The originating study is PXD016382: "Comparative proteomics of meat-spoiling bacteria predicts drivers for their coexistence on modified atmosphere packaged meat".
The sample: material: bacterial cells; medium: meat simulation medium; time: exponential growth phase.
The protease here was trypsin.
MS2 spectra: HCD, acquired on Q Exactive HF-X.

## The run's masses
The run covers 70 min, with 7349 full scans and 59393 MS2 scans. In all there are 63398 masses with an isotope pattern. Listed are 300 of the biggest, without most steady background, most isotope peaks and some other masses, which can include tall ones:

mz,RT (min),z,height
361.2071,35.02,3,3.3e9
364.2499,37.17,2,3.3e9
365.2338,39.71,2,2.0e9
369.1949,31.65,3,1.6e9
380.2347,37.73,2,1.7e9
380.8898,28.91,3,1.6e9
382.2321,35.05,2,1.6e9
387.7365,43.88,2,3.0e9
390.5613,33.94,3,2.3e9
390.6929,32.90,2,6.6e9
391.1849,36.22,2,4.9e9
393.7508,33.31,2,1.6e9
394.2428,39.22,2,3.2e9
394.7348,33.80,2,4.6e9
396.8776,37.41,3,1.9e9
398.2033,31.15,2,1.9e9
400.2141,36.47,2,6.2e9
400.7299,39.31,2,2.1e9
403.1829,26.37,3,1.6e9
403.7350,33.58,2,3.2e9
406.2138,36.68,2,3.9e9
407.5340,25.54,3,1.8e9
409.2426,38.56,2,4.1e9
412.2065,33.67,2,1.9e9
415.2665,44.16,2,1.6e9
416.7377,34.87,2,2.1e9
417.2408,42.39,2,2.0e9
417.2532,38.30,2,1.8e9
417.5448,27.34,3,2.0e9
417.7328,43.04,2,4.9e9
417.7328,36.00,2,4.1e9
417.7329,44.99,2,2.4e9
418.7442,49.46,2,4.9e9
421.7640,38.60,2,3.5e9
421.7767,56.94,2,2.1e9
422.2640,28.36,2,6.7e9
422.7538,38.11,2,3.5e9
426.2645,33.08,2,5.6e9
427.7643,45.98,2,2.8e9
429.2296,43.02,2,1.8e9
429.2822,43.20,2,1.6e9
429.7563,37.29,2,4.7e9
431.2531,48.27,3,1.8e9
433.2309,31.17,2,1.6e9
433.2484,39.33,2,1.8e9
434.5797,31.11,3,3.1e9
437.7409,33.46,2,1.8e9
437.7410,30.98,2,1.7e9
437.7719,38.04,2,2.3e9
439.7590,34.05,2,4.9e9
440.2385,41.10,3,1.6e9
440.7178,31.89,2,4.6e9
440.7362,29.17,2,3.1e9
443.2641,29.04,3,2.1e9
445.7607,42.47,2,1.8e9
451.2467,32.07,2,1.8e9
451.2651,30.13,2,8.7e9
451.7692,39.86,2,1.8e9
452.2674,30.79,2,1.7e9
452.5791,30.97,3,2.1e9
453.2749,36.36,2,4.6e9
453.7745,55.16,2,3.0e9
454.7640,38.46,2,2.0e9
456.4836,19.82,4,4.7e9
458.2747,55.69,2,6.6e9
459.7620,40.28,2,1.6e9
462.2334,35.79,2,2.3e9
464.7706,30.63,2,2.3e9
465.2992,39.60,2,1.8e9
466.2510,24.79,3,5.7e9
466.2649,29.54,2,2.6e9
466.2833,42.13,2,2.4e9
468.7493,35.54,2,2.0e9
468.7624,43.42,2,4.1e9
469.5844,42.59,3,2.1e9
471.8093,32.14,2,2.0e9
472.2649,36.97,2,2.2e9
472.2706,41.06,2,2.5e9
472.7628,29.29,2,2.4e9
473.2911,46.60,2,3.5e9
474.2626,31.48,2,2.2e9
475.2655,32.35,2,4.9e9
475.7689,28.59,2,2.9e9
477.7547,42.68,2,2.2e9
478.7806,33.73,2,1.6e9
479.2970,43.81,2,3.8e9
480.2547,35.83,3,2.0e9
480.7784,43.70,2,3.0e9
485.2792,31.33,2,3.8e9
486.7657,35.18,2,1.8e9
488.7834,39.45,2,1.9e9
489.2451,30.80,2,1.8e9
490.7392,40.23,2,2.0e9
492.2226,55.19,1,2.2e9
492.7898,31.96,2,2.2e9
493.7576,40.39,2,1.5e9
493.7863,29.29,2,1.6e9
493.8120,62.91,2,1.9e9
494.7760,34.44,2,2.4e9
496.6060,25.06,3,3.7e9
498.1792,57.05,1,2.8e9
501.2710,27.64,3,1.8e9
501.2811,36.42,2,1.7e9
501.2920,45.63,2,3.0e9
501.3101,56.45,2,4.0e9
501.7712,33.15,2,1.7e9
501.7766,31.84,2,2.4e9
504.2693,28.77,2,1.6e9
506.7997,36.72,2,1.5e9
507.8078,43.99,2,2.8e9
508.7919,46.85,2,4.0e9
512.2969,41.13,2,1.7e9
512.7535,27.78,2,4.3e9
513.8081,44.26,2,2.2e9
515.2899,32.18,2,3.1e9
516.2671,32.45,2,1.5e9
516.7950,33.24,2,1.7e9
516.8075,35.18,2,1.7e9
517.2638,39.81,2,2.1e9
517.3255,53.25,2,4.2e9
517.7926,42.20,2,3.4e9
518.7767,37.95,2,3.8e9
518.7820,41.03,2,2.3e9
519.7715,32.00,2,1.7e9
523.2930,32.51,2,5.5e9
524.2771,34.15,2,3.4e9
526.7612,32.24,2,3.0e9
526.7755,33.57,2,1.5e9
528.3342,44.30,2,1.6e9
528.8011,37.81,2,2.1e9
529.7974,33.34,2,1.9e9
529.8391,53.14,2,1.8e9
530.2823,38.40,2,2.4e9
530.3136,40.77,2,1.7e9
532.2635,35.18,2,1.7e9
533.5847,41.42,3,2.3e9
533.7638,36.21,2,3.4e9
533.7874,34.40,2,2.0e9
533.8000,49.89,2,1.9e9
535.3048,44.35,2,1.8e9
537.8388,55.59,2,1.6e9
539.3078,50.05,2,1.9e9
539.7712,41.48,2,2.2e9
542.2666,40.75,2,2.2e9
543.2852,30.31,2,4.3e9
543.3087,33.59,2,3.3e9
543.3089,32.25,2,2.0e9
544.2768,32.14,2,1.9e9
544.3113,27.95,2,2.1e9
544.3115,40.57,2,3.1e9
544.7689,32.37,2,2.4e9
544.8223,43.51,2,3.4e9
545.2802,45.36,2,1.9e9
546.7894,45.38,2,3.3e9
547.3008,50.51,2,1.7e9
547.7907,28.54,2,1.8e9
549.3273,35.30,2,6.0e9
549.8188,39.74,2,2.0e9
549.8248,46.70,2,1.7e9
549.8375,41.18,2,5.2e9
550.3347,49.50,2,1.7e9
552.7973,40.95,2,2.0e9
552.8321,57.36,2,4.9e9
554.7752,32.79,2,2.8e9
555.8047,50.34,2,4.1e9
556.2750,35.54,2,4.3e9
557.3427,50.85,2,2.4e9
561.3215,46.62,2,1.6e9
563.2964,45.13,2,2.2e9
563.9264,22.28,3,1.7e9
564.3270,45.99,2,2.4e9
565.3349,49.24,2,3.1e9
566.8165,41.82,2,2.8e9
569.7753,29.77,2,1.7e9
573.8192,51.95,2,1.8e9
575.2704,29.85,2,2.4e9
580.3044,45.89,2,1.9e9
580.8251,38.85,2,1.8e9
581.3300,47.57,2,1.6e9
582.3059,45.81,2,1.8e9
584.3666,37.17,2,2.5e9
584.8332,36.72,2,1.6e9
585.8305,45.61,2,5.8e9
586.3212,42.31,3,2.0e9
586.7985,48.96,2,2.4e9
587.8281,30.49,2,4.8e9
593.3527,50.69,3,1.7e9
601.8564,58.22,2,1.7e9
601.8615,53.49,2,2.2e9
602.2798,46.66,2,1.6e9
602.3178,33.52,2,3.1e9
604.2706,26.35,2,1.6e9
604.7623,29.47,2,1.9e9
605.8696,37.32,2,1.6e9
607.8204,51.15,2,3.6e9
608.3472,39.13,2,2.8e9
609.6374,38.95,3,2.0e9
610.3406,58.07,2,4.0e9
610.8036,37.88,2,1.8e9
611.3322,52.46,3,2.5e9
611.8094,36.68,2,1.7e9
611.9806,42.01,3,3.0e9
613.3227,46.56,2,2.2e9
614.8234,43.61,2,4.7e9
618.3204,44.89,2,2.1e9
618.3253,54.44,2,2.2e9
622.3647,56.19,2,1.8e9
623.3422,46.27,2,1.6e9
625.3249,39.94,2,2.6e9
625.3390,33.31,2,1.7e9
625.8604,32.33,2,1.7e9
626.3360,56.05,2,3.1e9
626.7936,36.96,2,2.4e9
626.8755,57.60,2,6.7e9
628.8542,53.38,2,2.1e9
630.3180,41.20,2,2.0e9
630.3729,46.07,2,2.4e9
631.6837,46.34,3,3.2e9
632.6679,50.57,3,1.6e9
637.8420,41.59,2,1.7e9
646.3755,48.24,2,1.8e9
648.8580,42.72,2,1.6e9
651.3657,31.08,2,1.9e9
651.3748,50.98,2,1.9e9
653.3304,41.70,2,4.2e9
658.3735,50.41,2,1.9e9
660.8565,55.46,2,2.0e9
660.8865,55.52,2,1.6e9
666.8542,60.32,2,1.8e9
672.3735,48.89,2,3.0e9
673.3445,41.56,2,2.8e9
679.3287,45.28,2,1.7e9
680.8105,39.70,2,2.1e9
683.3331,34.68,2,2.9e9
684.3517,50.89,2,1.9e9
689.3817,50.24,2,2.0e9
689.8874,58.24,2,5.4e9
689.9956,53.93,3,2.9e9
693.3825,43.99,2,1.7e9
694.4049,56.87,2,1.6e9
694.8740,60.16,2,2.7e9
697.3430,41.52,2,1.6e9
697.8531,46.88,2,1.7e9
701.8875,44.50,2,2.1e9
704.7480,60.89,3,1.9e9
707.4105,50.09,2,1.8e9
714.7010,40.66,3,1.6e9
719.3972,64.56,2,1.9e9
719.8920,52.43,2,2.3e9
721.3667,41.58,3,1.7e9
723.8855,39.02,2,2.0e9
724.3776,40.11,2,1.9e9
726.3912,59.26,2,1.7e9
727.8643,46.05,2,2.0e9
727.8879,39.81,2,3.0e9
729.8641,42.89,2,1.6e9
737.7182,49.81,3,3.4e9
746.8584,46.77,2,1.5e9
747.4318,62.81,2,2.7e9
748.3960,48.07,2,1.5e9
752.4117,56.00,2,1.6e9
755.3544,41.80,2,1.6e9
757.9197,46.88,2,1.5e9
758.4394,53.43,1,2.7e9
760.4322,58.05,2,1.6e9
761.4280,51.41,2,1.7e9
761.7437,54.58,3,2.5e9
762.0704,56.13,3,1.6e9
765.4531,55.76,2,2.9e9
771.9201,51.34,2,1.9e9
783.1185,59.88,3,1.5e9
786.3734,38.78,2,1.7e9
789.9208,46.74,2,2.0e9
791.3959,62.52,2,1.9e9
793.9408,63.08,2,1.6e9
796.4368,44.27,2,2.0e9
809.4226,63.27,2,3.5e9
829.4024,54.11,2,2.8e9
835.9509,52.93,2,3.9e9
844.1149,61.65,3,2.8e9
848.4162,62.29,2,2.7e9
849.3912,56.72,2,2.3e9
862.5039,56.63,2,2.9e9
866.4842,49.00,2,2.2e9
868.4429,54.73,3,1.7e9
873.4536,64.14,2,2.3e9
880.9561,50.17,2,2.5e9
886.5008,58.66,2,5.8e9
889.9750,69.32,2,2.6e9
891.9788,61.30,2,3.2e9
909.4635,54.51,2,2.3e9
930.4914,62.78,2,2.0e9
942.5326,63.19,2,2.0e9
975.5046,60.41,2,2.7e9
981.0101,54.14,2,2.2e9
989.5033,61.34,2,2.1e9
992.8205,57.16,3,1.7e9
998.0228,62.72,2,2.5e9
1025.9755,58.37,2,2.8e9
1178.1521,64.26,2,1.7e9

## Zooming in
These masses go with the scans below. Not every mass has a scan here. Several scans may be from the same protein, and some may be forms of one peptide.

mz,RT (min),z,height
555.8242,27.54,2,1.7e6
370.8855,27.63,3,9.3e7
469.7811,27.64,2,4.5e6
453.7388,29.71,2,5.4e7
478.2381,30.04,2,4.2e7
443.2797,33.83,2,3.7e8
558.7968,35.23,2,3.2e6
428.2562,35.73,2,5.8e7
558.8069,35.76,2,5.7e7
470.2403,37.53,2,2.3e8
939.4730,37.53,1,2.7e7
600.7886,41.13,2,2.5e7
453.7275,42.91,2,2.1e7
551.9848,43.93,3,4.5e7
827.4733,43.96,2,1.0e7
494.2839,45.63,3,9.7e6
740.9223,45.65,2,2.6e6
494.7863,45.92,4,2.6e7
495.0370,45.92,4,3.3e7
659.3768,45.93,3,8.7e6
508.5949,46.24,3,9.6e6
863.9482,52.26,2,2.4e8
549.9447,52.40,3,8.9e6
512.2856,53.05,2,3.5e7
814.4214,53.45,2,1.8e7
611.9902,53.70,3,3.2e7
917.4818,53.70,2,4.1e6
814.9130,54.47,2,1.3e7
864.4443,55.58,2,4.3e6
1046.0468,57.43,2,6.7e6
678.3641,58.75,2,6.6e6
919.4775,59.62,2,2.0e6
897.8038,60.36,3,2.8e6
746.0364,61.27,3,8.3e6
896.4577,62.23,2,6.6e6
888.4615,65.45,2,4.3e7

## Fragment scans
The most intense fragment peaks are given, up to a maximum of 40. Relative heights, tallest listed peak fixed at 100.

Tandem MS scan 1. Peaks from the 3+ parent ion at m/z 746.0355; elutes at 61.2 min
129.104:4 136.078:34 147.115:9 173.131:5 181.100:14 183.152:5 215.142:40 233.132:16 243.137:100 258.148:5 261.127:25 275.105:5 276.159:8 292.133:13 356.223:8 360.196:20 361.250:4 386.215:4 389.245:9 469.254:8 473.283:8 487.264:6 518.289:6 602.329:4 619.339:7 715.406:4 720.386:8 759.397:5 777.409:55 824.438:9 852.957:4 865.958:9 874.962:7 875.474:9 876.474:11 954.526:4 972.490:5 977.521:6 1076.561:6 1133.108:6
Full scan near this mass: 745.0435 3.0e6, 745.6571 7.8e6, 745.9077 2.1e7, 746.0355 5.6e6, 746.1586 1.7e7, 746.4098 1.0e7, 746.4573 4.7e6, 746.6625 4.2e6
Fragment assignments:
129.104  y1-H2O+
136.078  imm. Y
147.115  y1+
258.148  y2-H2O+
275.105  b2-NH3+
276.159  y2+
292.133  b2+
389.245  y3+
518.289  y4+
972.490  y17++
Putative IDs:
- YQSYTSFADFASHIVELEK as its M+1 isotope [high]
Source protein: Endopeptidase (C122C_1633, A0A9Q3SXC2)

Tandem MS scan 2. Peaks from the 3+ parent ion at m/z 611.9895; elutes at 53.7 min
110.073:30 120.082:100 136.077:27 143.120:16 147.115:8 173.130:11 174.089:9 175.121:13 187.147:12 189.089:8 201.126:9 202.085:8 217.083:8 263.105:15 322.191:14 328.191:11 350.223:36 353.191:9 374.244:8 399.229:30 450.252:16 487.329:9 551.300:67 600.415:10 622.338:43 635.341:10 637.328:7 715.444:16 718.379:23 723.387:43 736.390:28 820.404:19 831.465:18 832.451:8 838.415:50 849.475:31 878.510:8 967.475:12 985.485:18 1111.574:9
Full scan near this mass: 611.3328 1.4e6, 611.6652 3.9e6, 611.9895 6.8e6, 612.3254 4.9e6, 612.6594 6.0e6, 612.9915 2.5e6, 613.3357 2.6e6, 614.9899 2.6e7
Fragment assignments:
110.073  imm. H
120.082  imm. F
175.121  y1+
189.089  int(DT-CO)
217.083  int(DT)
263.105  int(FD)
322.191  y2+
350.223  b3+
353.191  y6-H2O++
450.252  y3+
551.300  y4+
622.338  y5+
635.341  b6+
718.379  b7-H2O+
723.387  y6+
736.390  b7+
820.404  y7-H2O+
831.465  b8-H2O+
838.415  y7+
849.475  b8+
967.475  y8-H2O+
985.485  y8+
1111.574  b10+
Putative IDs:
- IVHPGMTLFDTATQFR [very high]
Source protein: Endopeptidase (C122C_1633, A0A9Q3SXC2)
Apparently also in the isolation window: NSLSHNLSTYDLLNIK/3 at m/z 611.33, with y1+ 147.115, b2+ 202.085, y3+ 374.244, y4+ 487.329, y5+ 600.415, y6+ 715.444, y7+ 878.510

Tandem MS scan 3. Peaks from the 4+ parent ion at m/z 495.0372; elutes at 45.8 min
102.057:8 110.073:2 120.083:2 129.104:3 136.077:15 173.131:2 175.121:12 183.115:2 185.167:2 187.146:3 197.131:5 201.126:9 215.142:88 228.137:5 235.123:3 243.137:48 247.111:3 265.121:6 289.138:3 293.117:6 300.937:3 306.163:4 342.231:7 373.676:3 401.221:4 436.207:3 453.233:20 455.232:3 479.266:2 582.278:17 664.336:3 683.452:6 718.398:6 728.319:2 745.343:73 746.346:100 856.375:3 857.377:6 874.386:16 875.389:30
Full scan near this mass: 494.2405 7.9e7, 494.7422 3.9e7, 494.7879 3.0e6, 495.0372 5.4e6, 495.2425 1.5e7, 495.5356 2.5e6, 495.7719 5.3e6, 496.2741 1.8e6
Fragment assignments: -
Putative IDs: no reliable match

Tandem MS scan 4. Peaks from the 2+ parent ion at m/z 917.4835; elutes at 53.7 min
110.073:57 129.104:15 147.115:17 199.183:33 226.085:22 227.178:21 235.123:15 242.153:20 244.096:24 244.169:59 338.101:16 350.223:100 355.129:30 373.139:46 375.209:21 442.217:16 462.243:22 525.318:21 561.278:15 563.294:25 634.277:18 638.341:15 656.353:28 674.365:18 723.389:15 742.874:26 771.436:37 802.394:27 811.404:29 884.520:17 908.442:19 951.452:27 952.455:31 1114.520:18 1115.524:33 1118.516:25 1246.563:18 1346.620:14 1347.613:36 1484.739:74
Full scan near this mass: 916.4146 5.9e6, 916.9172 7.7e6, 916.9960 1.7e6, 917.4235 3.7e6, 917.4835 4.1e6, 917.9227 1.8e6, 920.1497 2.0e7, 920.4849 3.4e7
Fragment assignments:
110.073  imm. H
350.223  b3+
723.389  y6+
742.874  y13++
802.394  y14-H2O++
811.404  y14++
1484.739  y13+
Putative IDs:
- IVHPGMTLFDTATQFR [low]
Source protein: Endopeptidase (C122C_1633, A0A9Q3SXC2), if the peptide is right
Apparently also in the isolation window: ENEITMYGFIDENEK/2 at m/z 916.42, with y1+ 147.115, b2+ 244.096, b3+ 373.139, y5+ 634.277, y8+ 951.452, y9+ 1114.520, y11+ 1346.620

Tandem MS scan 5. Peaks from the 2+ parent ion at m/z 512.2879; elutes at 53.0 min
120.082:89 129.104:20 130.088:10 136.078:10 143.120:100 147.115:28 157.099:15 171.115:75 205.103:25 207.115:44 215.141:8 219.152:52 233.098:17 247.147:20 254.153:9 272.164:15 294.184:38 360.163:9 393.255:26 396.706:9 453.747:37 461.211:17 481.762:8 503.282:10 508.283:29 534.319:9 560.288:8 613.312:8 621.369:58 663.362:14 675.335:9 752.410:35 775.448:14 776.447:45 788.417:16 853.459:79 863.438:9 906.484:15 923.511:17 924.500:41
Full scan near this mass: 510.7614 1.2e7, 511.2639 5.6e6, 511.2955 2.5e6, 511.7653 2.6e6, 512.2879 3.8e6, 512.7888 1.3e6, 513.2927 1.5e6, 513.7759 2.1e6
Fragment assignments:
120.082  imm. F
129.104  y1-H2O+
130.088  y1-NH3+
143.120  a2+
147.115  y1+
171.115  b2+
205.103  int(TM-CO)
219.152  int(VF-CO)
233.098  int(TM)
247.147  int(VF)
254.153  b3-H2O+
272.164  b3+
294.184  y2+
360.163  int(MID)
393.255  y3+
453.747  y8-H2O++
461.211  int(TMID)
503.282  prec-H2O++
508.283  y4+
613.312  b6-H2O+
621.369  y5+
752.410  y6+
853.459  y7+
906.484  y8-H2O+
924.500  y8+
Putative IDs:
- VATMIDVFK [very high]
Source protein: Endopeptidase (C122C_1633, A0A9Q3SXC2)

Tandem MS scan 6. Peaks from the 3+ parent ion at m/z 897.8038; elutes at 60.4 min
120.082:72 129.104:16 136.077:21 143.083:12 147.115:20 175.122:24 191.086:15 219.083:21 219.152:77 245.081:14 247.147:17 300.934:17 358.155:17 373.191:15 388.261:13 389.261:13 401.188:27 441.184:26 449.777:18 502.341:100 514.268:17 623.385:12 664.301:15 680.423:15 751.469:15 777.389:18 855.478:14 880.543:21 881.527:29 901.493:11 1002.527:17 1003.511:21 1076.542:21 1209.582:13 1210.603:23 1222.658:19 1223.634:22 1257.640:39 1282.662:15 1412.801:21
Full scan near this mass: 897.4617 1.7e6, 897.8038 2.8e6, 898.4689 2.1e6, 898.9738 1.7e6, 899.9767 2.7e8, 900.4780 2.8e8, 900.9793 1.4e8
Fragment assignments:
120.082  imm. F
129.104  y1-H2O+
147.115  y1+
219.152  a2+
247.147  b2+
901.493  y16++
1003.511  y9+
1223.634  b22++
1412.801  y13+
Putative IDs:
- FVDNSDVLFEIPAKLPESVTN[+0.9840]EVK [low]
Source protein: D-alanine--D-alanine ligase (ddl, A0A9Q3SWR8), if the peptide is right

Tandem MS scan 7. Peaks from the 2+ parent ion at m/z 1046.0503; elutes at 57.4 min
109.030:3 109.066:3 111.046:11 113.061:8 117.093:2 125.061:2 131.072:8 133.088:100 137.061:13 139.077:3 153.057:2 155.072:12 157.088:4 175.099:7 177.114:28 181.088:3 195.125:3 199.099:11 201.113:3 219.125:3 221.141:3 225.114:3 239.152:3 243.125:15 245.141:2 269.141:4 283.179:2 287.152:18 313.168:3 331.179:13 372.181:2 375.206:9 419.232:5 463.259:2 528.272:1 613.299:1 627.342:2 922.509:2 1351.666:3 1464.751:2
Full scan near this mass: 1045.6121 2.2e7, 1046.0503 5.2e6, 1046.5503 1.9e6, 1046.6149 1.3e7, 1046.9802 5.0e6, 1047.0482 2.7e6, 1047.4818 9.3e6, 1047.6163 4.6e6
Fragment assignments:
372.181  b3+
528.272  b5+
613.299  y6+
627.342  b6+
922.509  y9+
1351.666  y13+
1464.751  y14+
Putative IDs:
- ELEVGVIGNEEPIVSEIGAH [high]
Source protein: D-alanine--D-alanine ligase (ddl, A0A9Q3SWR8)

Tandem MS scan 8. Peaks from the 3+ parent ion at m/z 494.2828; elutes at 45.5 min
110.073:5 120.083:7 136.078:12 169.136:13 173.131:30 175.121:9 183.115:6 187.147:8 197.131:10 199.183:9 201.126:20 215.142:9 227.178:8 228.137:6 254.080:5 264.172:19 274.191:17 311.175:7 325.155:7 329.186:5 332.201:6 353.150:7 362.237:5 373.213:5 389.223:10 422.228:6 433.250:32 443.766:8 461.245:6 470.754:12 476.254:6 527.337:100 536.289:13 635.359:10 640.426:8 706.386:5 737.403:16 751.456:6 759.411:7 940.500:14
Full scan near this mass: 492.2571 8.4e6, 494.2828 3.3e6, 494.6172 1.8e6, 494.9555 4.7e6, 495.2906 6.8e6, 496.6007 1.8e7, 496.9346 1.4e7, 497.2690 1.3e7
Fragment assignments:
110.073  imm. H
136.078  imm. Y
228.137  b2+
311.175  b3-H2O+
329.186  b3+
373.213  y3+
422.228  y7++
470.754  y8++
706.386  y6+
940.500  y8+
Putative IDs:
- LNTIVPHIGYPEK [very high]
Source protein: Endopeptidase (C122C_1633, A0A9Q3SXC2)

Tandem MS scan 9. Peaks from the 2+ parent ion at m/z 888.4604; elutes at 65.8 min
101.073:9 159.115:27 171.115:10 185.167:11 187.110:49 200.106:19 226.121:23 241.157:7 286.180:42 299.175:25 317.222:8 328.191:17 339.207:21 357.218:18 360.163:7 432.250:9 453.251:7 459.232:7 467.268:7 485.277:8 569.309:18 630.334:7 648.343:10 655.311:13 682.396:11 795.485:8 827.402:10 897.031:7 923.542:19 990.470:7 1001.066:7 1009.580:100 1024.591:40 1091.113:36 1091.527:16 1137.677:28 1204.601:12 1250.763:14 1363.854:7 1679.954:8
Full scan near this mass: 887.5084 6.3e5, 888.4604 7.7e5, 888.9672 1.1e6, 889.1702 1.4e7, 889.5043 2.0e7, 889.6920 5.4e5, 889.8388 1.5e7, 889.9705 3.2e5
Fragment assignments:
185.167  a2+
328.191  b3+
459.232  b4+
827.402  y7+
990.470  y8+
1204.601  y10+
Putative IDs:
- LVDMLITYGFAEFEK [high]
Source protein: D-alanine--D-alanine ligase (ddl, A0A9Q3SWR8)
Apparently also in the isolation window: SVVAQYPQLNSDLLITGALLHDLGK/3 at m/z 889.17, with b2+ 187.110, b3+ 286.180, y3+ 317.222, b4+ 357.218, y4+ 432.250, b5+ 485.277, y5+ 569.309, b6+ 648.343, y6+ 682.396, y7+ 795.485, y9+ 923.542, y10+ 1024.591, y11+ 1137.677, y12+ 1250.763, y13+ 1363.854, y16+ 1679.954

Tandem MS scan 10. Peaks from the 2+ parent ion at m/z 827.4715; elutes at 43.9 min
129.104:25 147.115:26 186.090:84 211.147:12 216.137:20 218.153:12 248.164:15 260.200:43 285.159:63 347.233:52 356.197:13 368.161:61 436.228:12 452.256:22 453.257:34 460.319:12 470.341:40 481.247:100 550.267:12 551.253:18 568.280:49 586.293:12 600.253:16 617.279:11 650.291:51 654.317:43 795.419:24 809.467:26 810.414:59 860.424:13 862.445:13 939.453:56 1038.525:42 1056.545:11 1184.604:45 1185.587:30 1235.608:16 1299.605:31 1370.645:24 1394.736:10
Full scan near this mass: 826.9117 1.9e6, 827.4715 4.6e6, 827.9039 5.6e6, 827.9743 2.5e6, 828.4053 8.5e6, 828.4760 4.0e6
Fragment assignments:
129.104  y1-H2O+
147.115  y1+
260.200  y2+
470.341  y4+
860.424  b8+
1056.545  b10+
1184.604  b11+
1394.736  b13+
Putative IDs:
- TRDELGTSPVQPLIK [high]
Source protein: Endopeptidase (C122C_1633, A0A9Q3SXC2)

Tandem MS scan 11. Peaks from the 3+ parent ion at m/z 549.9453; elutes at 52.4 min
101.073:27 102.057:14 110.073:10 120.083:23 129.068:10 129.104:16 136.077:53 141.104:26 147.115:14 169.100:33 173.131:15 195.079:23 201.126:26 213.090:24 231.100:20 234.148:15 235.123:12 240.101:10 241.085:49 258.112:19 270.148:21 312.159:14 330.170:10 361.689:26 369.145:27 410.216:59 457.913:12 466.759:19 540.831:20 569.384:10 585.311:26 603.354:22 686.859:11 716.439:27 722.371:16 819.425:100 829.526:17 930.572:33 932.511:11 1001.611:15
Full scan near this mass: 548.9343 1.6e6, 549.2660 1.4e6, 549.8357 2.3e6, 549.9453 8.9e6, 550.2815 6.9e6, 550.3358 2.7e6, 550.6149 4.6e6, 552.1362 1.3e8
Fragment assignments:
101.073  imm. Q
102.057  a1+
110.073  imm. H
120.083  imm. F
129.104  y1-H2O+
147.115  y1+
173.131  int(SL-CO)
201.126  int(SL)
231.100  a2+
234.148  y2+
235.123  int(PH)
240.101  int(EQ-H2O)
241.085  b2-H2O+
258.112  int(EQ)
312.159  int(ESL-H2O)
330.170  int(ESL)
361.689  y6++
369.145  b3-H2O+
410.216  y7++
466.759  y8++
585.311  y5+
686.859  y12-NH3++
722.371  y6+
819.425  y7+
932.511  y8+
Putative IDs:
- EEQESLLPHFGFSK [high]
Source protein: Endopeptidase (C122C_1633, A0A9Q3SXC2)

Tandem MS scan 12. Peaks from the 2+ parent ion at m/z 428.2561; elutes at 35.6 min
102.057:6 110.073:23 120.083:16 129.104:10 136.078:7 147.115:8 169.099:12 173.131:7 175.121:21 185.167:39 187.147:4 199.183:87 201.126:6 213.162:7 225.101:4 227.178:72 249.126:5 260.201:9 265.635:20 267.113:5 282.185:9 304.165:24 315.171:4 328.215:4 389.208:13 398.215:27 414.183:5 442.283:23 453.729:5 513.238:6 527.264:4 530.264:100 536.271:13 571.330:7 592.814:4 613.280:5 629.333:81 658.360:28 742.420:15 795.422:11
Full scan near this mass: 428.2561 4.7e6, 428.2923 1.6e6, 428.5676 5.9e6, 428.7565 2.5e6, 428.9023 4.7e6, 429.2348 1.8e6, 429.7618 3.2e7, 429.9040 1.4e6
Fragment assignments:
102.057  imm. E
175.121  y1+
199.183  a2+
227.178  b2+
265.635  y4++
304.165  y2+
315.171  y5++
513.238  y4-NH3+
530.264  y4+
629.333  y5+
742.420  y6+
Putative IDs:
- IIVPEER [very high]
Source protein: Endopeptidase (C122C_1633, A0A9Q3SXC2)
Apparently also in the isolation window: VIFEHSEPAVR/3 at m/z 428.57, with b2+ 213.162, y4+ 442.283, y5+ 571.330, y6+ 658.360, y7+ 795.422

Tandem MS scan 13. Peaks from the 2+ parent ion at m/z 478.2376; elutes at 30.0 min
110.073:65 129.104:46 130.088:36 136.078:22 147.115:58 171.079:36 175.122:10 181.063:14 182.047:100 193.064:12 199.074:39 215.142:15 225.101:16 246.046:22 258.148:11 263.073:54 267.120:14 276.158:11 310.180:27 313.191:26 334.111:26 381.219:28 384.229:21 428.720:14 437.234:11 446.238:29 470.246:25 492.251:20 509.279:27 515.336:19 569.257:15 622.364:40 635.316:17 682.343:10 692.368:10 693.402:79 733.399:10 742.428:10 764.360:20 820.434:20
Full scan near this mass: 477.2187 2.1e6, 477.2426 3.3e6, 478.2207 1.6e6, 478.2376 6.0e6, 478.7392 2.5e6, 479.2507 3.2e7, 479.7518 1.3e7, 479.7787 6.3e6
Fragment assignments:
129.104  y1-H2O+
130.088  y1-NH3+
136.078  imm. Y
147.115  y1+
199.074  b2-CH4SO+
263.073  b2+
310.180  y2+
313.191  int(AIQ)
334.111  b3+
381.219  y3+
384.229  int(AIQA)
446.238  prec-CH4SO++
492.251  y4-NH3+
509.279  y4+
622.364  y5+
693.402  y6+
Putative IDs:
- DM[+15.9949]AIQAYK [very high]
Source protein: D-alanine--D-alanine ligase (ddl, A0A9Q3SWR8)

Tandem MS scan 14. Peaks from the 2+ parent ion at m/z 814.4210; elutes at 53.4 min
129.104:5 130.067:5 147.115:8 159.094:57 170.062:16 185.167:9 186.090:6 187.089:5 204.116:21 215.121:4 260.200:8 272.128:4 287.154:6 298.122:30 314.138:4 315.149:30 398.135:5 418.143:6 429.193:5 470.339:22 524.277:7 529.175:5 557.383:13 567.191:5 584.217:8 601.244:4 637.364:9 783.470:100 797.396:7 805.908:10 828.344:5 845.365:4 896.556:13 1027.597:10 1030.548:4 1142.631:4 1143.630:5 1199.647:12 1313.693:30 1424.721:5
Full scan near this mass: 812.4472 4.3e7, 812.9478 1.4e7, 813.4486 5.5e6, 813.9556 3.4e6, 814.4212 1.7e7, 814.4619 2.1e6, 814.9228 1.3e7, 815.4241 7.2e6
Fragment assignments:
129.104  y1-H2O+
147.115  y1+
159.094  imm. W
260.200  y2+
287.154  a2+
298.122  b2-NH3+
314.138  int(PES)
315.149  b2+
418.143  int(NGDM)
429.193  b3+
470.339  y4+
524.277  int(PESPI)
584.217  b5-NH3+
601.244  b5+
637.364  int(PESPIL)
783.470  y7+
805.908  prec-NH3++
828.344  b7-NH3+
845.365  b7+
896.556  y8+
1027.597  y9+
1142.631  y10+
1143.630  y10+ M+1
1199.647  y11+
1313.693  y12+
1424.721  y13-NH3+
Putative IDs:
- WQNGDMIPESPILK [very high]
Source protein: Endopeptidase (C122C_1633, A0A9Q3SXC2)

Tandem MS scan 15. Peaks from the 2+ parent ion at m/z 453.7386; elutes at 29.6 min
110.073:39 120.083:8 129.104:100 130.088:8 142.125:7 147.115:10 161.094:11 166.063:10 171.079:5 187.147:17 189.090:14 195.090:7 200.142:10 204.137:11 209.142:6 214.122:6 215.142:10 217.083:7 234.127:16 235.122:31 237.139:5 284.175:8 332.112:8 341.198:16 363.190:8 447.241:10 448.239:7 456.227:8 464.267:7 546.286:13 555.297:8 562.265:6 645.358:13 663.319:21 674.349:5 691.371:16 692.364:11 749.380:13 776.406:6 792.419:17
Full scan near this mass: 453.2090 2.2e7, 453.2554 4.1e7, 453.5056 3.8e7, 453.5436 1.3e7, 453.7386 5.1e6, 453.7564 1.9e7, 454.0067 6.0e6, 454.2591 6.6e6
Fragment assignments:
110.073  imm. H
120.083  imm. F
234.127  a2+
546.286  y4+
645.358  y5+
792.419  y6+
Putative IDs:
- NFVAYHR [high]
Source protein: Endopeptidase (C122C_1633, A0A9Q3SXC2)

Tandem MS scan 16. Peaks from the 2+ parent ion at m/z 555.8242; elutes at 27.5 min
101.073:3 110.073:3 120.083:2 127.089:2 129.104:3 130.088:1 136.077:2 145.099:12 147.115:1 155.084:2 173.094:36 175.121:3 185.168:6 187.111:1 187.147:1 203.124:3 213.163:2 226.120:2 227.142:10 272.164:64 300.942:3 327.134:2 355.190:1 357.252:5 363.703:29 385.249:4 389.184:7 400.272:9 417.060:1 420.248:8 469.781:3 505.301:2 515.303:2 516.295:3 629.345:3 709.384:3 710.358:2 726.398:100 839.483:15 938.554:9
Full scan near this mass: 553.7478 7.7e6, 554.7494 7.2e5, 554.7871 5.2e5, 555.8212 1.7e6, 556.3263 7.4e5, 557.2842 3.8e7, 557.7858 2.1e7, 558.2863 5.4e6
Fragment assignments:
145.099  a2+
155.084  b2-H2O+
173.094  b2+
175.121  y1+
185.168  int(VI-CO)
213.163  int(VI)
272.164  b3+
327.134  int(PND)
355.190  y6-NH3++
357.252  a4+
363.703  y6++
385.249  b4+
400.272  y3+
420.248  y7++
469.781  y8++
505.301  y9++
515.303  y4+
629.345  y5+
726.398  y6+
839.483  y7+
938.554  y8+
Putative IDs:
- TAVIPNDKPR [very high]
Source protein: Endopeptidase (C122C_1633, A0A9Q3SXC2)

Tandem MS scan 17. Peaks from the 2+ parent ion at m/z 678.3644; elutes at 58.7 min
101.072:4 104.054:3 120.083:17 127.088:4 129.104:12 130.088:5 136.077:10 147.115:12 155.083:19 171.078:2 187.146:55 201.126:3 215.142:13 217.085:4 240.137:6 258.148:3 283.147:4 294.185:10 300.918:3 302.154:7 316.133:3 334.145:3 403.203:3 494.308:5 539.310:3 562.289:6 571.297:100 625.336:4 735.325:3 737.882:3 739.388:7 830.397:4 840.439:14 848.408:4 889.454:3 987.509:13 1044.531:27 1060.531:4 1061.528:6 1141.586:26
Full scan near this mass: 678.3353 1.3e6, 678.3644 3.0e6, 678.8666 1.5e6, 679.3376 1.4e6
Fragment assignments:
104.054  imm. M
120.083  imm. F
127.088  int(PG-CO)
129.104  y1-H2O+
130.088  y1-NH3+
147.115  y1+
155.083  int(PG)
187.146  a2+
201.126  int(SL)
215.142  b2+
294.185  y2+
302.154  int(PGF)
403.203  int(PGFT)
494.308  y4+
562.289  y10-H2O++
571.297  y10++
739.388  y6+
840.439  y7+
987.509  y8+
1044.531  y9+
1141.586  y10+
Putative IDs:
- TLPGFTNMSLFK [very high]
Source protein: D-alanine--D-alanine ligase (ddl, A0A9Q3SWR8)

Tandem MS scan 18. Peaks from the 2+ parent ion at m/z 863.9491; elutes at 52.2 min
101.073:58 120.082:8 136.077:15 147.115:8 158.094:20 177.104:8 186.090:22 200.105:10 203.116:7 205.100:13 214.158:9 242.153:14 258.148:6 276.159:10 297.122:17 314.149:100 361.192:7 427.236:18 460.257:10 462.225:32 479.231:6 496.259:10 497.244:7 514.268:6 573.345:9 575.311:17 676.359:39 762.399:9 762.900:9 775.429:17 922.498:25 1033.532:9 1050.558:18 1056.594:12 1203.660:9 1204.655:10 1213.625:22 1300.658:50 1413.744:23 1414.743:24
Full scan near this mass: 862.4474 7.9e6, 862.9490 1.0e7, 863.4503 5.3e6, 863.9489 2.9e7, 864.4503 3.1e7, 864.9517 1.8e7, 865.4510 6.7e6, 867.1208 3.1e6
Fragment assignments:
101.073  imm. Q
120.082  imm. F
136.077  imm. Y
147.115  y1+
158.094  a2+
186.090  b2+
200.105  int(AQ)
214.158  int(QL-CO)
242.153  int(QL)
258.148  y2-H2O+
276.159  y2+
297.122  b3-NH3+
314.149  b3+
427.236  b4+
462.225  y4+
496.259  b5-H2O+
497.244  b5-NH3+
514.268  b5+
575.311  y5+
676.359  y6+
762.399  y13-H2O++
762.900  y13-H2O++ M+1
775.429  y7+
922.498  y8+
1033.532  y9-NH3+
1050.558  y9+
1213.625  y10+
1300.658  y11+
1413.744  y12+
1414.743  y12+ M+1
Putative IDs:
- NAQLSYQFVTLGEEK [very high]
Source protein: D-alanine--D-alanine ligase (ddl, A0A9Q3SWR8)

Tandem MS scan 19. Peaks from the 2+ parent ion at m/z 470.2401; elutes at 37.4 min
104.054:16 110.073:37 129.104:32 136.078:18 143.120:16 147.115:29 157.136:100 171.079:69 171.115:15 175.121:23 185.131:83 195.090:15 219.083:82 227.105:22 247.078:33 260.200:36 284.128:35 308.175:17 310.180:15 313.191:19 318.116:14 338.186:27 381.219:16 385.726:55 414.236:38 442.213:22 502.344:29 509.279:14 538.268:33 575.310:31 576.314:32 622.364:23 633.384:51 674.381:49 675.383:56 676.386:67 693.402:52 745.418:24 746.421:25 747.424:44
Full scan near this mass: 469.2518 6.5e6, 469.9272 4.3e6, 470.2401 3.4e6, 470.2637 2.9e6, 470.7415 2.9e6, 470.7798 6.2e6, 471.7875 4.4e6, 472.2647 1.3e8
Against scan 13, the neutral mass is about 16.00 Da lighter. The peaks in common include scan 13's y1+, y2+, y3+, y4+, y5+ and y6+. Moved by the same mass: that scan's b2+ to 247.078, b3+ to 318.116.
Fragment assignments:
104.054  imm. M
129.104  y1-H2O+
136.078  imm. Y
147.115  y1+
219.083  a2+
247.078  b2+
310.180  y2+
313.191  int(AIQ)
318.116  b3+
381.219  y3+
509.279  y4+
622.364  y5+
693.402  y6+
Putative IDs:
- DMAIQAYK [very high]
Source protein: D-alanine--D-alanine ligase (ddl, A0A9Q3SWR8)

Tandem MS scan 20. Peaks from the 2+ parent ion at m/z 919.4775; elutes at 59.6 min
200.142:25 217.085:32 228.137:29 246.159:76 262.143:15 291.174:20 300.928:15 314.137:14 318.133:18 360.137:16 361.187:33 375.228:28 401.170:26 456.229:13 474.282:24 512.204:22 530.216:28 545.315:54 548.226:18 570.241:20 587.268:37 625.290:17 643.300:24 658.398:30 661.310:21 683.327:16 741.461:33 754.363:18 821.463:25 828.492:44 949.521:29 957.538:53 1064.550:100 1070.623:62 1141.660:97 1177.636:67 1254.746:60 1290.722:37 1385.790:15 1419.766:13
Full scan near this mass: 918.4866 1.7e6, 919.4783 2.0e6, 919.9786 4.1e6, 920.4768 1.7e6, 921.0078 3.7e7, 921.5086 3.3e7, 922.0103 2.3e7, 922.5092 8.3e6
Fragment assignments:
217.085  b2+
246.159  y2+
318.133  b3+
361.187  y3+
401.170  b4-H2O+
530.216  b5-H2O+
545.315  y5+
548.226  b5+
643.300  b6-H2O+
658.398  y6+
661.310  b6+
821.463  y7+
949.521  y8+
1064.550  y9+
1177.636  y10+
1290.722  y11+
1419.766  y12+
Putative IDs:
- SETTELIDQYLALDAR [very high]
Source protein: Endopeptidase (C122C_1633, A0A9Q3SXC2)

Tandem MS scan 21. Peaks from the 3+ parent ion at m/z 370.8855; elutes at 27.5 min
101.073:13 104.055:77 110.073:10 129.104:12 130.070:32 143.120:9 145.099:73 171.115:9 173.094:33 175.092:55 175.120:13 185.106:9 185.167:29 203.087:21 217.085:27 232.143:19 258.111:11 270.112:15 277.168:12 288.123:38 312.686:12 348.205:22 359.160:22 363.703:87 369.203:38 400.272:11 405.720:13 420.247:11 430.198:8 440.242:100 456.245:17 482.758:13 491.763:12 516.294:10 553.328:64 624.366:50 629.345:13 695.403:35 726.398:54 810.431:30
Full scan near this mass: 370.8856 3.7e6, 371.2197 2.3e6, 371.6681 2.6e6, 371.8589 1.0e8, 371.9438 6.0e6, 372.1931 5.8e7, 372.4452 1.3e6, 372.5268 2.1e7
The same neutral mass as scan 16, at another charge and at about the same time. The peaks in common include scan 16's b2+, y1+, y3+, y5+, y6+, y6++ and y7++.
Fragment assignments:
145.099  a2+
173.094  b2+
175.120  y1+
363.703  y6++
400.272  y3+
420.247  y7++
629.345  y5+
726.398  y6+
Putative IDs:
- TAVIPNDKPR [very high]
Source protein: Endopeptidase (C122C_1633, A0A9Q3SXC2)
Apparently also in the isolation window: MATDAAIAHGR/3 at m/z 371.86, with b2+ 203.087, y2+ 232.143, y3+ 369.203, y4+ 440.242, y5+ 553.328, y6+ 624.366, y7+ 695.403, y8+ 810.431

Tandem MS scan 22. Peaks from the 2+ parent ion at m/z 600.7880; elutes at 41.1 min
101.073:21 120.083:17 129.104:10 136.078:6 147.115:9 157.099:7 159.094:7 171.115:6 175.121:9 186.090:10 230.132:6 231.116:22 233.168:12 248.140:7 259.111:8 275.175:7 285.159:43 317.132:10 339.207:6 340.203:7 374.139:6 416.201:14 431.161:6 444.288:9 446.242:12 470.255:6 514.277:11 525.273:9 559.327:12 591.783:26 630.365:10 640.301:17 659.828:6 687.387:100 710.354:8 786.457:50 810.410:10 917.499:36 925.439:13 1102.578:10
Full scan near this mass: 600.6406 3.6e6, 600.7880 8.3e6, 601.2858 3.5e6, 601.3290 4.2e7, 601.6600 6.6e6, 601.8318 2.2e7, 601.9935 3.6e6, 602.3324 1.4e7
Fragment assignments:
101.073  a1+
120.083  imm. F
129.104  y1-H2O+
136.078  imm. Y
147.115  y1+
248.140  a2+
259.111  b2-NH3+
275.175  y3+
374.139  b3-NH3+
431.161  b4-NH3+
525.273  y5+
591.783  prec-H2O++
640.301  y6+
810.410  y8+
925.439  y9+
Putative IDs:
- QFDGLDSYGAK [very high]
Source protein: Endopeptidase (C122C_1633, A0A9Q3SXC2)
Apparently also in the isolation window: VGQMVGALAAER/2 at m/z 601.33, with b2+ 157.099, y1+ 175.121, b3+ 285.159, b4+ 416.201, y4+ 446.242, y5+ 559.327, y6+ 630.365, y7+ 687.387, y8+ 786.457, y9+ 917.499, y11+ 1102.578

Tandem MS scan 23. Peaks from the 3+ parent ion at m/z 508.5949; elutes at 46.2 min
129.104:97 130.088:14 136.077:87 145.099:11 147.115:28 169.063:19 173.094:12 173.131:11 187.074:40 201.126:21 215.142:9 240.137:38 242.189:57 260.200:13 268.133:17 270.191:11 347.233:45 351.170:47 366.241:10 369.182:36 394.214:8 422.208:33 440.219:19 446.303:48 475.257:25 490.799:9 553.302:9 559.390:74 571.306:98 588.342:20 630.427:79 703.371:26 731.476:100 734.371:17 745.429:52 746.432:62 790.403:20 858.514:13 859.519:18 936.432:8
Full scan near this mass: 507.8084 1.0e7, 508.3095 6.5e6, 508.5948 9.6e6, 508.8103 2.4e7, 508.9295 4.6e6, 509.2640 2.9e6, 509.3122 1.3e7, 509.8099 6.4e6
Fragment assignments:
129.104  y1-H2O+
130.088  y1-NH3+
136.077  imm. Y
147.115  y1+
475.257  y4+
571.306  b4+
588.342  y5+
703.371  y6+
734.371  b5+
790.403  y7+
936.432  b7+
Putative IDs:
- RLWDYSDIDNVK [very high]
Source protein: D-alanine--D-alanine ligase (ddl, A0A9Q3SWR8)
Apparently also in the isolation window: EGVTAIVSIK/2 at m/z 508.81, with b2+ 187.074, y2+ 260.200, y3+ 347.233, y4+ 446.303, y5+ 559.390, y6+ 630.427, y7+ 731.476

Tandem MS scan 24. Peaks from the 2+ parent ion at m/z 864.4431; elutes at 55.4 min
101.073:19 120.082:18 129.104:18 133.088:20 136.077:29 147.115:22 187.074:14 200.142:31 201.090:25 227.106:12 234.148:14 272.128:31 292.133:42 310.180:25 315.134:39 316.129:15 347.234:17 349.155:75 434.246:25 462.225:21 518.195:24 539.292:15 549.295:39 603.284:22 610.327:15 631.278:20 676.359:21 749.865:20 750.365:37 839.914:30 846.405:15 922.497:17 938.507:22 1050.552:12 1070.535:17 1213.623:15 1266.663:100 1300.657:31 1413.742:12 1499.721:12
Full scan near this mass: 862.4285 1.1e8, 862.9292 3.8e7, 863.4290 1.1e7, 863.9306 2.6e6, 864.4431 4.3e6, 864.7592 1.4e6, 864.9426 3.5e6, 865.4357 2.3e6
Relative to scan 18, the neutral mass is about 0.99 Da heavier. The peaks in common include scan 18's y1+, y4+, y6+, y8+, y9+, y10+, y11+ and y12+. Moved by the same mass: scan 18's b2+ to 187.074, b3+ to 315.134.
Fragment assignments:
101.073  imm. Q
120.082  imm. F
129.104  y1-H2O+
136.077  imm. Y
147.115  y1+
187.074  b2+
315.134  b3+
462.225  y4+
676.359  y6+
922.497  y8+
1050.552  y9+
1213.623  y10+
1300.657  y11+
1413.742  y12+
Putative IDs:
- N[+0.9840]AQLSYQFVTLGEEK [high]
Source protein: D-alanine--D-alanine ligase (ddl, A0A9Q3SWR8)

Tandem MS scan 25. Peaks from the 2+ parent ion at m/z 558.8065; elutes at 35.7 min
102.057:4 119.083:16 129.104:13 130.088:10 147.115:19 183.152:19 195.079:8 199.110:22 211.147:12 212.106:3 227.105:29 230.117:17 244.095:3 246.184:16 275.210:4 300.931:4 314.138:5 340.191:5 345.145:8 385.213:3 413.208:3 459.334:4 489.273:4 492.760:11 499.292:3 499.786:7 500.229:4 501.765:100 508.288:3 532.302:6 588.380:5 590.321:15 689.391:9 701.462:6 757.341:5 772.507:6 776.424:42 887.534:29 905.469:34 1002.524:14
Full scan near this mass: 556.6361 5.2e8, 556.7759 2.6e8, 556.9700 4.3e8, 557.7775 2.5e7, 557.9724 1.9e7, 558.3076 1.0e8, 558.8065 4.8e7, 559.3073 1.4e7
Fragment assignments:
102.057  imm. E
129.104  y1-H2O+
130.088  y1-NH3+
147.115  y1+
183.152  a2+
199.110  int(PE-CO)
211.147  b2+
227.105  int(PE)
244.095  int(NE)
246.184  y2+
314.138  int(PES)
340.191  b3+
345.145  int(TNE)
413.208  int(PESV)
489.273  y4+
492.760  y9-H2O++
501.765  y9++
508.288  b5-H2O+
590.321  y5+
689.391  y6+
776.424  y7+
905.469  y8+
1002.524  y9+
Putative IDs:
- LPESVTNEVK as its M+1 isotope [very high]
Source protein: D-alanine--D-alanine ligase (ddl, A0A9Q3SWR8)

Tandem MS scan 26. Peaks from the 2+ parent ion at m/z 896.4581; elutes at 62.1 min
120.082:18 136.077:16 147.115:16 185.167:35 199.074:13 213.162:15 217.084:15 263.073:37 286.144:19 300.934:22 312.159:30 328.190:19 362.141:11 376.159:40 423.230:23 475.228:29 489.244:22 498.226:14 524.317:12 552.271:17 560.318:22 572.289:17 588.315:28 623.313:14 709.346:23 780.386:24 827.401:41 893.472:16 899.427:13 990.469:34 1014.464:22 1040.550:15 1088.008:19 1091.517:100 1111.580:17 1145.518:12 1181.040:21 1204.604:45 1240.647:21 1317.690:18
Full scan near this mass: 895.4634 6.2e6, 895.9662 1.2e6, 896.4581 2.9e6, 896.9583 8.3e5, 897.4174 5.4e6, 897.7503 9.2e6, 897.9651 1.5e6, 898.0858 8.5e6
Relative to scan 9, this peptide measures about 16.00 Da heavier. Recurring here: scan 9's b3+, y7+, y8+ and y10+. Shifted by that mass: that scan's b4+ to 475.228.
Fragment assignments:
120.082  imm. F
136.077  imm. Y
147.115  y1+
185.167  a2+
213.162  b2+
263.073  int(DM[+15.9949])
328.190  b3+
362.141  int(VDM[+15.9949])
376.159  int(DM[+15.9949]L)
423.230  y3+
475.228  b4+
489.244  int(DM[+15.9949]LI)
524.317  b5-CH4SO+
552.271  y4+
560.318  a5+
588.315  b5+
623.313  y5+
827.401  y7+
990.469  y8+
1091.517  y9+
1204.604  y10+
1240.647  b11+
1317.690  y11+
Putative IDs:
- LVDM[+15.9949]LITYGFAEFEK [very high]
Source protein: D-alanine--D-alanine ligase (ddl, A0A9Q3SWR8)
Apparently also in the isolation window: ESIADFTEDQDQAEAFIAHFSYR/3 at m/z 897.42, with b2+ 217.084, y4+ 572.289, y5+ 709.346, y6+ 780.386, y7+ 893.472, y8+ 1040.550, y9+ 1111.580

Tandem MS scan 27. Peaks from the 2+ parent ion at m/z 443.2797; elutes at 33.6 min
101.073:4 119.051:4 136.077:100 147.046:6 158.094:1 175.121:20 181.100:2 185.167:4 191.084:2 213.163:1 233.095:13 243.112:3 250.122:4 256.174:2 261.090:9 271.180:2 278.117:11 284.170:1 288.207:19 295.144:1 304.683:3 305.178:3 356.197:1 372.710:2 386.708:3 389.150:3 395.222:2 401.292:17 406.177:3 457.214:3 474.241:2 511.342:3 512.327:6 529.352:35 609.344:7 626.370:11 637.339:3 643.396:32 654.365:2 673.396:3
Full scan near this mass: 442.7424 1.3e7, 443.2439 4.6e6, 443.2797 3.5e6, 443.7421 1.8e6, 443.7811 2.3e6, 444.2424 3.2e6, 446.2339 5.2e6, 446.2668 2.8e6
Fragment assignments:
185.167  a2+
213.163  b2+
673.396  y6+
Putative IDs:
- VLVEQAVK [low]
Source protein: D-alanine--D-alanine ligase (ddl, A0A9Q3SWR8), if the peptide is right

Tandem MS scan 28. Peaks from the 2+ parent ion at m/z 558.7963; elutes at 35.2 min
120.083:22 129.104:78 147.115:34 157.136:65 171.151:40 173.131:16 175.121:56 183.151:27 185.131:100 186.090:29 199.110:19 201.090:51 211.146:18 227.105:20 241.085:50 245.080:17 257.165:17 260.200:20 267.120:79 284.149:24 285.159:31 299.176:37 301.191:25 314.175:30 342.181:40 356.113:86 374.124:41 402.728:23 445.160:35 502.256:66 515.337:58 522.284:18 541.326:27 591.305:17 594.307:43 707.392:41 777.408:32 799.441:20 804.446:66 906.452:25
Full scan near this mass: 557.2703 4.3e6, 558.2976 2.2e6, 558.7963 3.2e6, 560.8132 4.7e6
Fragment assignments:
129.104  y1-H2O+
147.115  y1+
183.151  a2+
211.146  b2+
502.256  y9++
591.305  y5+
777.408  y7+
906.452  y8+
Putative IDs:
- LPESVTN[+0.9840]EVK [moderate]
Source protein: D-alanine--D-alanine ligase (ddl, A0A9Q3SWR8), if the peptide is right

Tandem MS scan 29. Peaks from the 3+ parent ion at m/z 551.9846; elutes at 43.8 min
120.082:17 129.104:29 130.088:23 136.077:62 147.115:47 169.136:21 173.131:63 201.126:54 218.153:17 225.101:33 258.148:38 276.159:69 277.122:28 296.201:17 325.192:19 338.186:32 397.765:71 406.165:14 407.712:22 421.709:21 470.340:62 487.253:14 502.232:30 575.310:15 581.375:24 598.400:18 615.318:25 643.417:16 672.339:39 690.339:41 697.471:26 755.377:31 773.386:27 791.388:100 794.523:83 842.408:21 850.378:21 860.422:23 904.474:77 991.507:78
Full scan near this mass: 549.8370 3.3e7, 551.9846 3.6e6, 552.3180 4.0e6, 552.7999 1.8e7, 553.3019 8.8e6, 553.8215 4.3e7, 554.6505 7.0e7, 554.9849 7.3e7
The same neutral mass as scan 10, in a different charge state and at about the same time. Recurring here: that scan's b8+, y1+ and y4+.
Fragment assignments:
129.104  y1-H2O+
130.088  y1-NH3+
147.115  y1+
325.192  int(PVQ)
397.765  y7++
421.709  b8-H2O++
470.340  y4+
502.232  b4+
581.375  y5-NH3+
598.400  y5+
615.318  b5+
672.339  b6+
697.471  y6+
755.377  b7-H2O+
773.386  b7+
794.523  y7+
842.408  b8-H2O+
860.422  b8+
Putative IDs:
- TRDELGTSPVQPLIK [very high]
Source protein: Endopeptidase (C122C_1633, A0A9Q3SXC2)

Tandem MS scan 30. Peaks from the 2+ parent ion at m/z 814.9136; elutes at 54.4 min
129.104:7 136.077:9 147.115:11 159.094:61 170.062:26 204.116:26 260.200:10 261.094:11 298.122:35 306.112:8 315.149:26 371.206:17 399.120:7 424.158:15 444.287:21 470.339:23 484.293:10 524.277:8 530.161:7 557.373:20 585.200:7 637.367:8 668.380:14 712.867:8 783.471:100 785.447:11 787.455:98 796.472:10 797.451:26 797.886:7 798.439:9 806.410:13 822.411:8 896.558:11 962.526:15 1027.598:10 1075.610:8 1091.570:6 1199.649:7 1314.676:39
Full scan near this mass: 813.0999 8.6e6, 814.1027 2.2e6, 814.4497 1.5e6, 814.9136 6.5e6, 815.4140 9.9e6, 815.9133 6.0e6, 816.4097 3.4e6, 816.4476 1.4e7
Compared with scan 14, this peptide measures about 0.99 Da heavier. Shared peaks include scan 14's b2+, y1+, y2+, y4+, y7+, y8+, y9+ and y11+. Moved by the same mass: scan 14's y12+ to 1314.676.
Fragment assignments:
129.104  y1-H2O+
147.115  y1+
159.094  imm. W
260.200  y2+
298.122  b2-NH3+
315.149  b2+
470.339  y4+
524.277  int(PESPI)
557.373  y5+
585.200  b5-NH3+
637.367  int(PESPIL)
712.867  y13-H2O++
783.471  y7+
896.558  y8+
1027.598  y9+
1199.649  y11+
1314.676  y12+
Putative IDs:
- WQN[+0.9840]GDMIPESPILK [very high]
Source protein: Endopeptidase (C122C_1633, A0A9Q3SXC2)

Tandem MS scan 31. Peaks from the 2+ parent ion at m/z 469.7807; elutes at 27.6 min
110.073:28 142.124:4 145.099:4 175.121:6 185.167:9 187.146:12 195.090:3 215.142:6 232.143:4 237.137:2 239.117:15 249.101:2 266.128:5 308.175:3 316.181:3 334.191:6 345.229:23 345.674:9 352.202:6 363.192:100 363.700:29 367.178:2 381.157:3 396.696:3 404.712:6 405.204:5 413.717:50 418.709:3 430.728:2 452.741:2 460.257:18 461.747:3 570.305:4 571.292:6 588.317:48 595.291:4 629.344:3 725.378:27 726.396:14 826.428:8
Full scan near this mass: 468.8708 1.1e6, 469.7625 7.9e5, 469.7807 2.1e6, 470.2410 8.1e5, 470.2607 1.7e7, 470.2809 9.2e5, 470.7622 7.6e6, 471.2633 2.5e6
Against scan 16, the neutral mass is about 172.09 Da lighter. Recurring here: that scan's y1+, y5+, y6+ and y6++.
Fragment assignments:
175.121  y1+
185.167  a2+
334.191  b6++
363.700  y6++
629.344  y5+
726.396  y6+
Putative IDs:
- VIPNDKPR [low]
Source protein: Endopeptidase (C122C_1633, A0A9Q3SXC2), if the peptide is right

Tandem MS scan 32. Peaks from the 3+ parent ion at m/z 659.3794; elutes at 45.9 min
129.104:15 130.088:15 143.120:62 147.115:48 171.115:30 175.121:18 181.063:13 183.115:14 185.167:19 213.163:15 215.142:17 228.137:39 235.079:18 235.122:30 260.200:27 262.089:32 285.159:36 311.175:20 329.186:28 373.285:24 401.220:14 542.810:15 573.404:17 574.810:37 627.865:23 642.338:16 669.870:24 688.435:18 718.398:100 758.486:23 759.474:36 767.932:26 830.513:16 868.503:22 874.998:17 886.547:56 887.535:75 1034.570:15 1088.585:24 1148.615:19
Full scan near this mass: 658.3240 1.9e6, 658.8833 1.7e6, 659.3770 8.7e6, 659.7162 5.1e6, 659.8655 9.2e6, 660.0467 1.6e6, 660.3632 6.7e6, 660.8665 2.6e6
Against scan 8, this peptide measures about 495.29 Da heavier. Shared peaks include scan 8's b2+ and b3+. Shifted by that mass, divided by the ion's charge: that scan's y3+ to 868.503 (y7+ here), y7++ to 669.870 (y11++ here), y8++ to 718.398 (y12++ here).
Fragment assignments:
175.121  y1+
228.137  b2+
311.175  b3-H2O+
329.186  b3+
401.220  y3+
669.870  y11++
718.398  y12++
767.932  y13++
868.503  y7+
874.998  y15++
1088.585  y9+
Putative IDs:
- LNTIVPHIGYPEKLPER [very high]
Source protein: Endopeptidase (C122C_1633, A0A9Q3SXC2)
Apparently also in the isolation window: GINM[+15.9949]GAANSILIK/2 at m/z 659.38, with y1+ 147.115, b2+ 171.115, y2+ 260.200, b3+ 285.159, y3+ 373.285, y5+ 573.404, y7+ 758.486, y9+ 886.547

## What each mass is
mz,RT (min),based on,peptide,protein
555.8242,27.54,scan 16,TAVIPNDKPR,Endopeptidase (A0A9Q3SXC2)
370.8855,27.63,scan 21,TAVIPNDKPR,Endopeptidase (A0A9Q3SXC2)
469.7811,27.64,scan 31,VIPNDKPR (uncertain),"Endopeptidase (A0A9Q3SXC2), if the peptide is right"
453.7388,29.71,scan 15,NFVAYHR,Endopeptidase (A0A9Q3SXC2)
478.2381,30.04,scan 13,DM[+15.9949]AIQAYK,ddl
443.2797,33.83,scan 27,VLVEQAVK (only a guess),"ddl, if the peptide is right"
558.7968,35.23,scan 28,LPESVTN[+0.9840]EVK (uncertain),"ddl, if the peptide is right"
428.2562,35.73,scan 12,IIVPEER,Endopeptidase (A0A9Q3SXC2)
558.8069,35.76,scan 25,LPESVTNEVK as its M+1 isotope,ddl
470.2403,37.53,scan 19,DMAIQAYK,ddl
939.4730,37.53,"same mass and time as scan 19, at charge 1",DMAIQAYK,ddl
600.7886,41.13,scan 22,QFDGLDSYGAK,Endopeptidase (A0A9Q3SXC2)
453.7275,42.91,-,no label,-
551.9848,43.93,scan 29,TRDELGTSPVQPLIK,Endopeptidase (A0A9Q3SXC2)
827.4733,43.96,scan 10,TRDELGTSPVQPLIK,Endopeptidase (A0A9Q3SXC2)
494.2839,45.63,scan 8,LNTIVPHIGYPEK,Endopeptidase (A0A9Q3SXC2)
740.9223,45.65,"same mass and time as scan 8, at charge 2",LNTIVPHIGYPEK,Endopeptidase (A0A9Q3SXC2)
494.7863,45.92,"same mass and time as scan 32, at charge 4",LNTIVPHIGYPEKLPER,Endopeptidase (A0A9Q3SXC2)
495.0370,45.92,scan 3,no label,-
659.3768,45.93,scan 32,LNTIVPHIGYPEKLPER,Endopeptidase (A0A9Q3SXC2)
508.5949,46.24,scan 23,RLWDYSDIDNVK,ddl
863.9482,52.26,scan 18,NAQLSYQFVTLGEEK,ddl
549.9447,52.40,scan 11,EEQESLLPHFGFSK,Endopeptidase (A0A9Q3SXC2)
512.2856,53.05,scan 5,VATMIDVFK,Endopeptidase (A0A9Q3SXC2)
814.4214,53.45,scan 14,WQNGDMIPESPILK,Endopeptidase (A0A9Q3SXC2)
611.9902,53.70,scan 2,IVHPGMTLFDTATQFR,Endopeptidase (A0A9Q3SXC2)
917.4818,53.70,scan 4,IVHPGMTLFDTATQFR (uncertain),"Endopeptidase (A0A9Q3SXC2), if the peptide is right"
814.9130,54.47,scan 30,WQN[+0.9840]GDMIPESPILK,Endopeptidase (A0A9Q3SXC2)
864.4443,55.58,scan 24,N[+0.9840]AQLSYQFVTLGEEK,ddl
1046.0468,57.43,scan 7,ELEVGVIGNEEPIVSEIGAH,ddl
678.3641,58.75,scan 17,TLPGFTNMSLFK,ddl
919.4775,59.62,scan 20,SETTELIDQYLALDAR,Endopeptidase (A0A9Q3SXC2)
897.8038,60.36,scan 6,FVDNSDVLFEIPAKLPESVTN[+0.9840]EVK (only a guess),"ddl, if the peptide is right"
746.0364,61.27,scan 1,YQSYTSFADFASHIVELEK as its M+1 isotope,Endopeptidase (A0A9Q3SXC2)
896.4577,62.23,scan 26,LVDM[+15.9949]LITYGFAEFEK,ddl
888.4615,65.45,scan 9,LVDMLITYGFAEFEK,ddl

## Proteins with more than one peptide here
- Scans 1, 2, 5, 8, 10, 11, 12, 14, 15, 16, 20, 21, 22, 29, 30 and 32: 13 peptides of Endopeptidase (C122C_1633, A0A9Q3SXC2). These scans cover residues 19-28, 50-70, 77-91, 93-111, 165-194, 244-250, 344-352, 373-389, 394-409 and 519-529 of its 630 residues. Scans 4 and 31 may belong here too.
- Scans 7, 9, 13, 17, 18, 19, 23, 24, 25 and 26: 7 peptides of D-alanine--D-alanine ligase (ddl, A0A9Q3SWR8). These scans cover residues 224-243, 275-292 and 319-372 of its 377 residues. Scans 6, 27 and 28 may belong here too.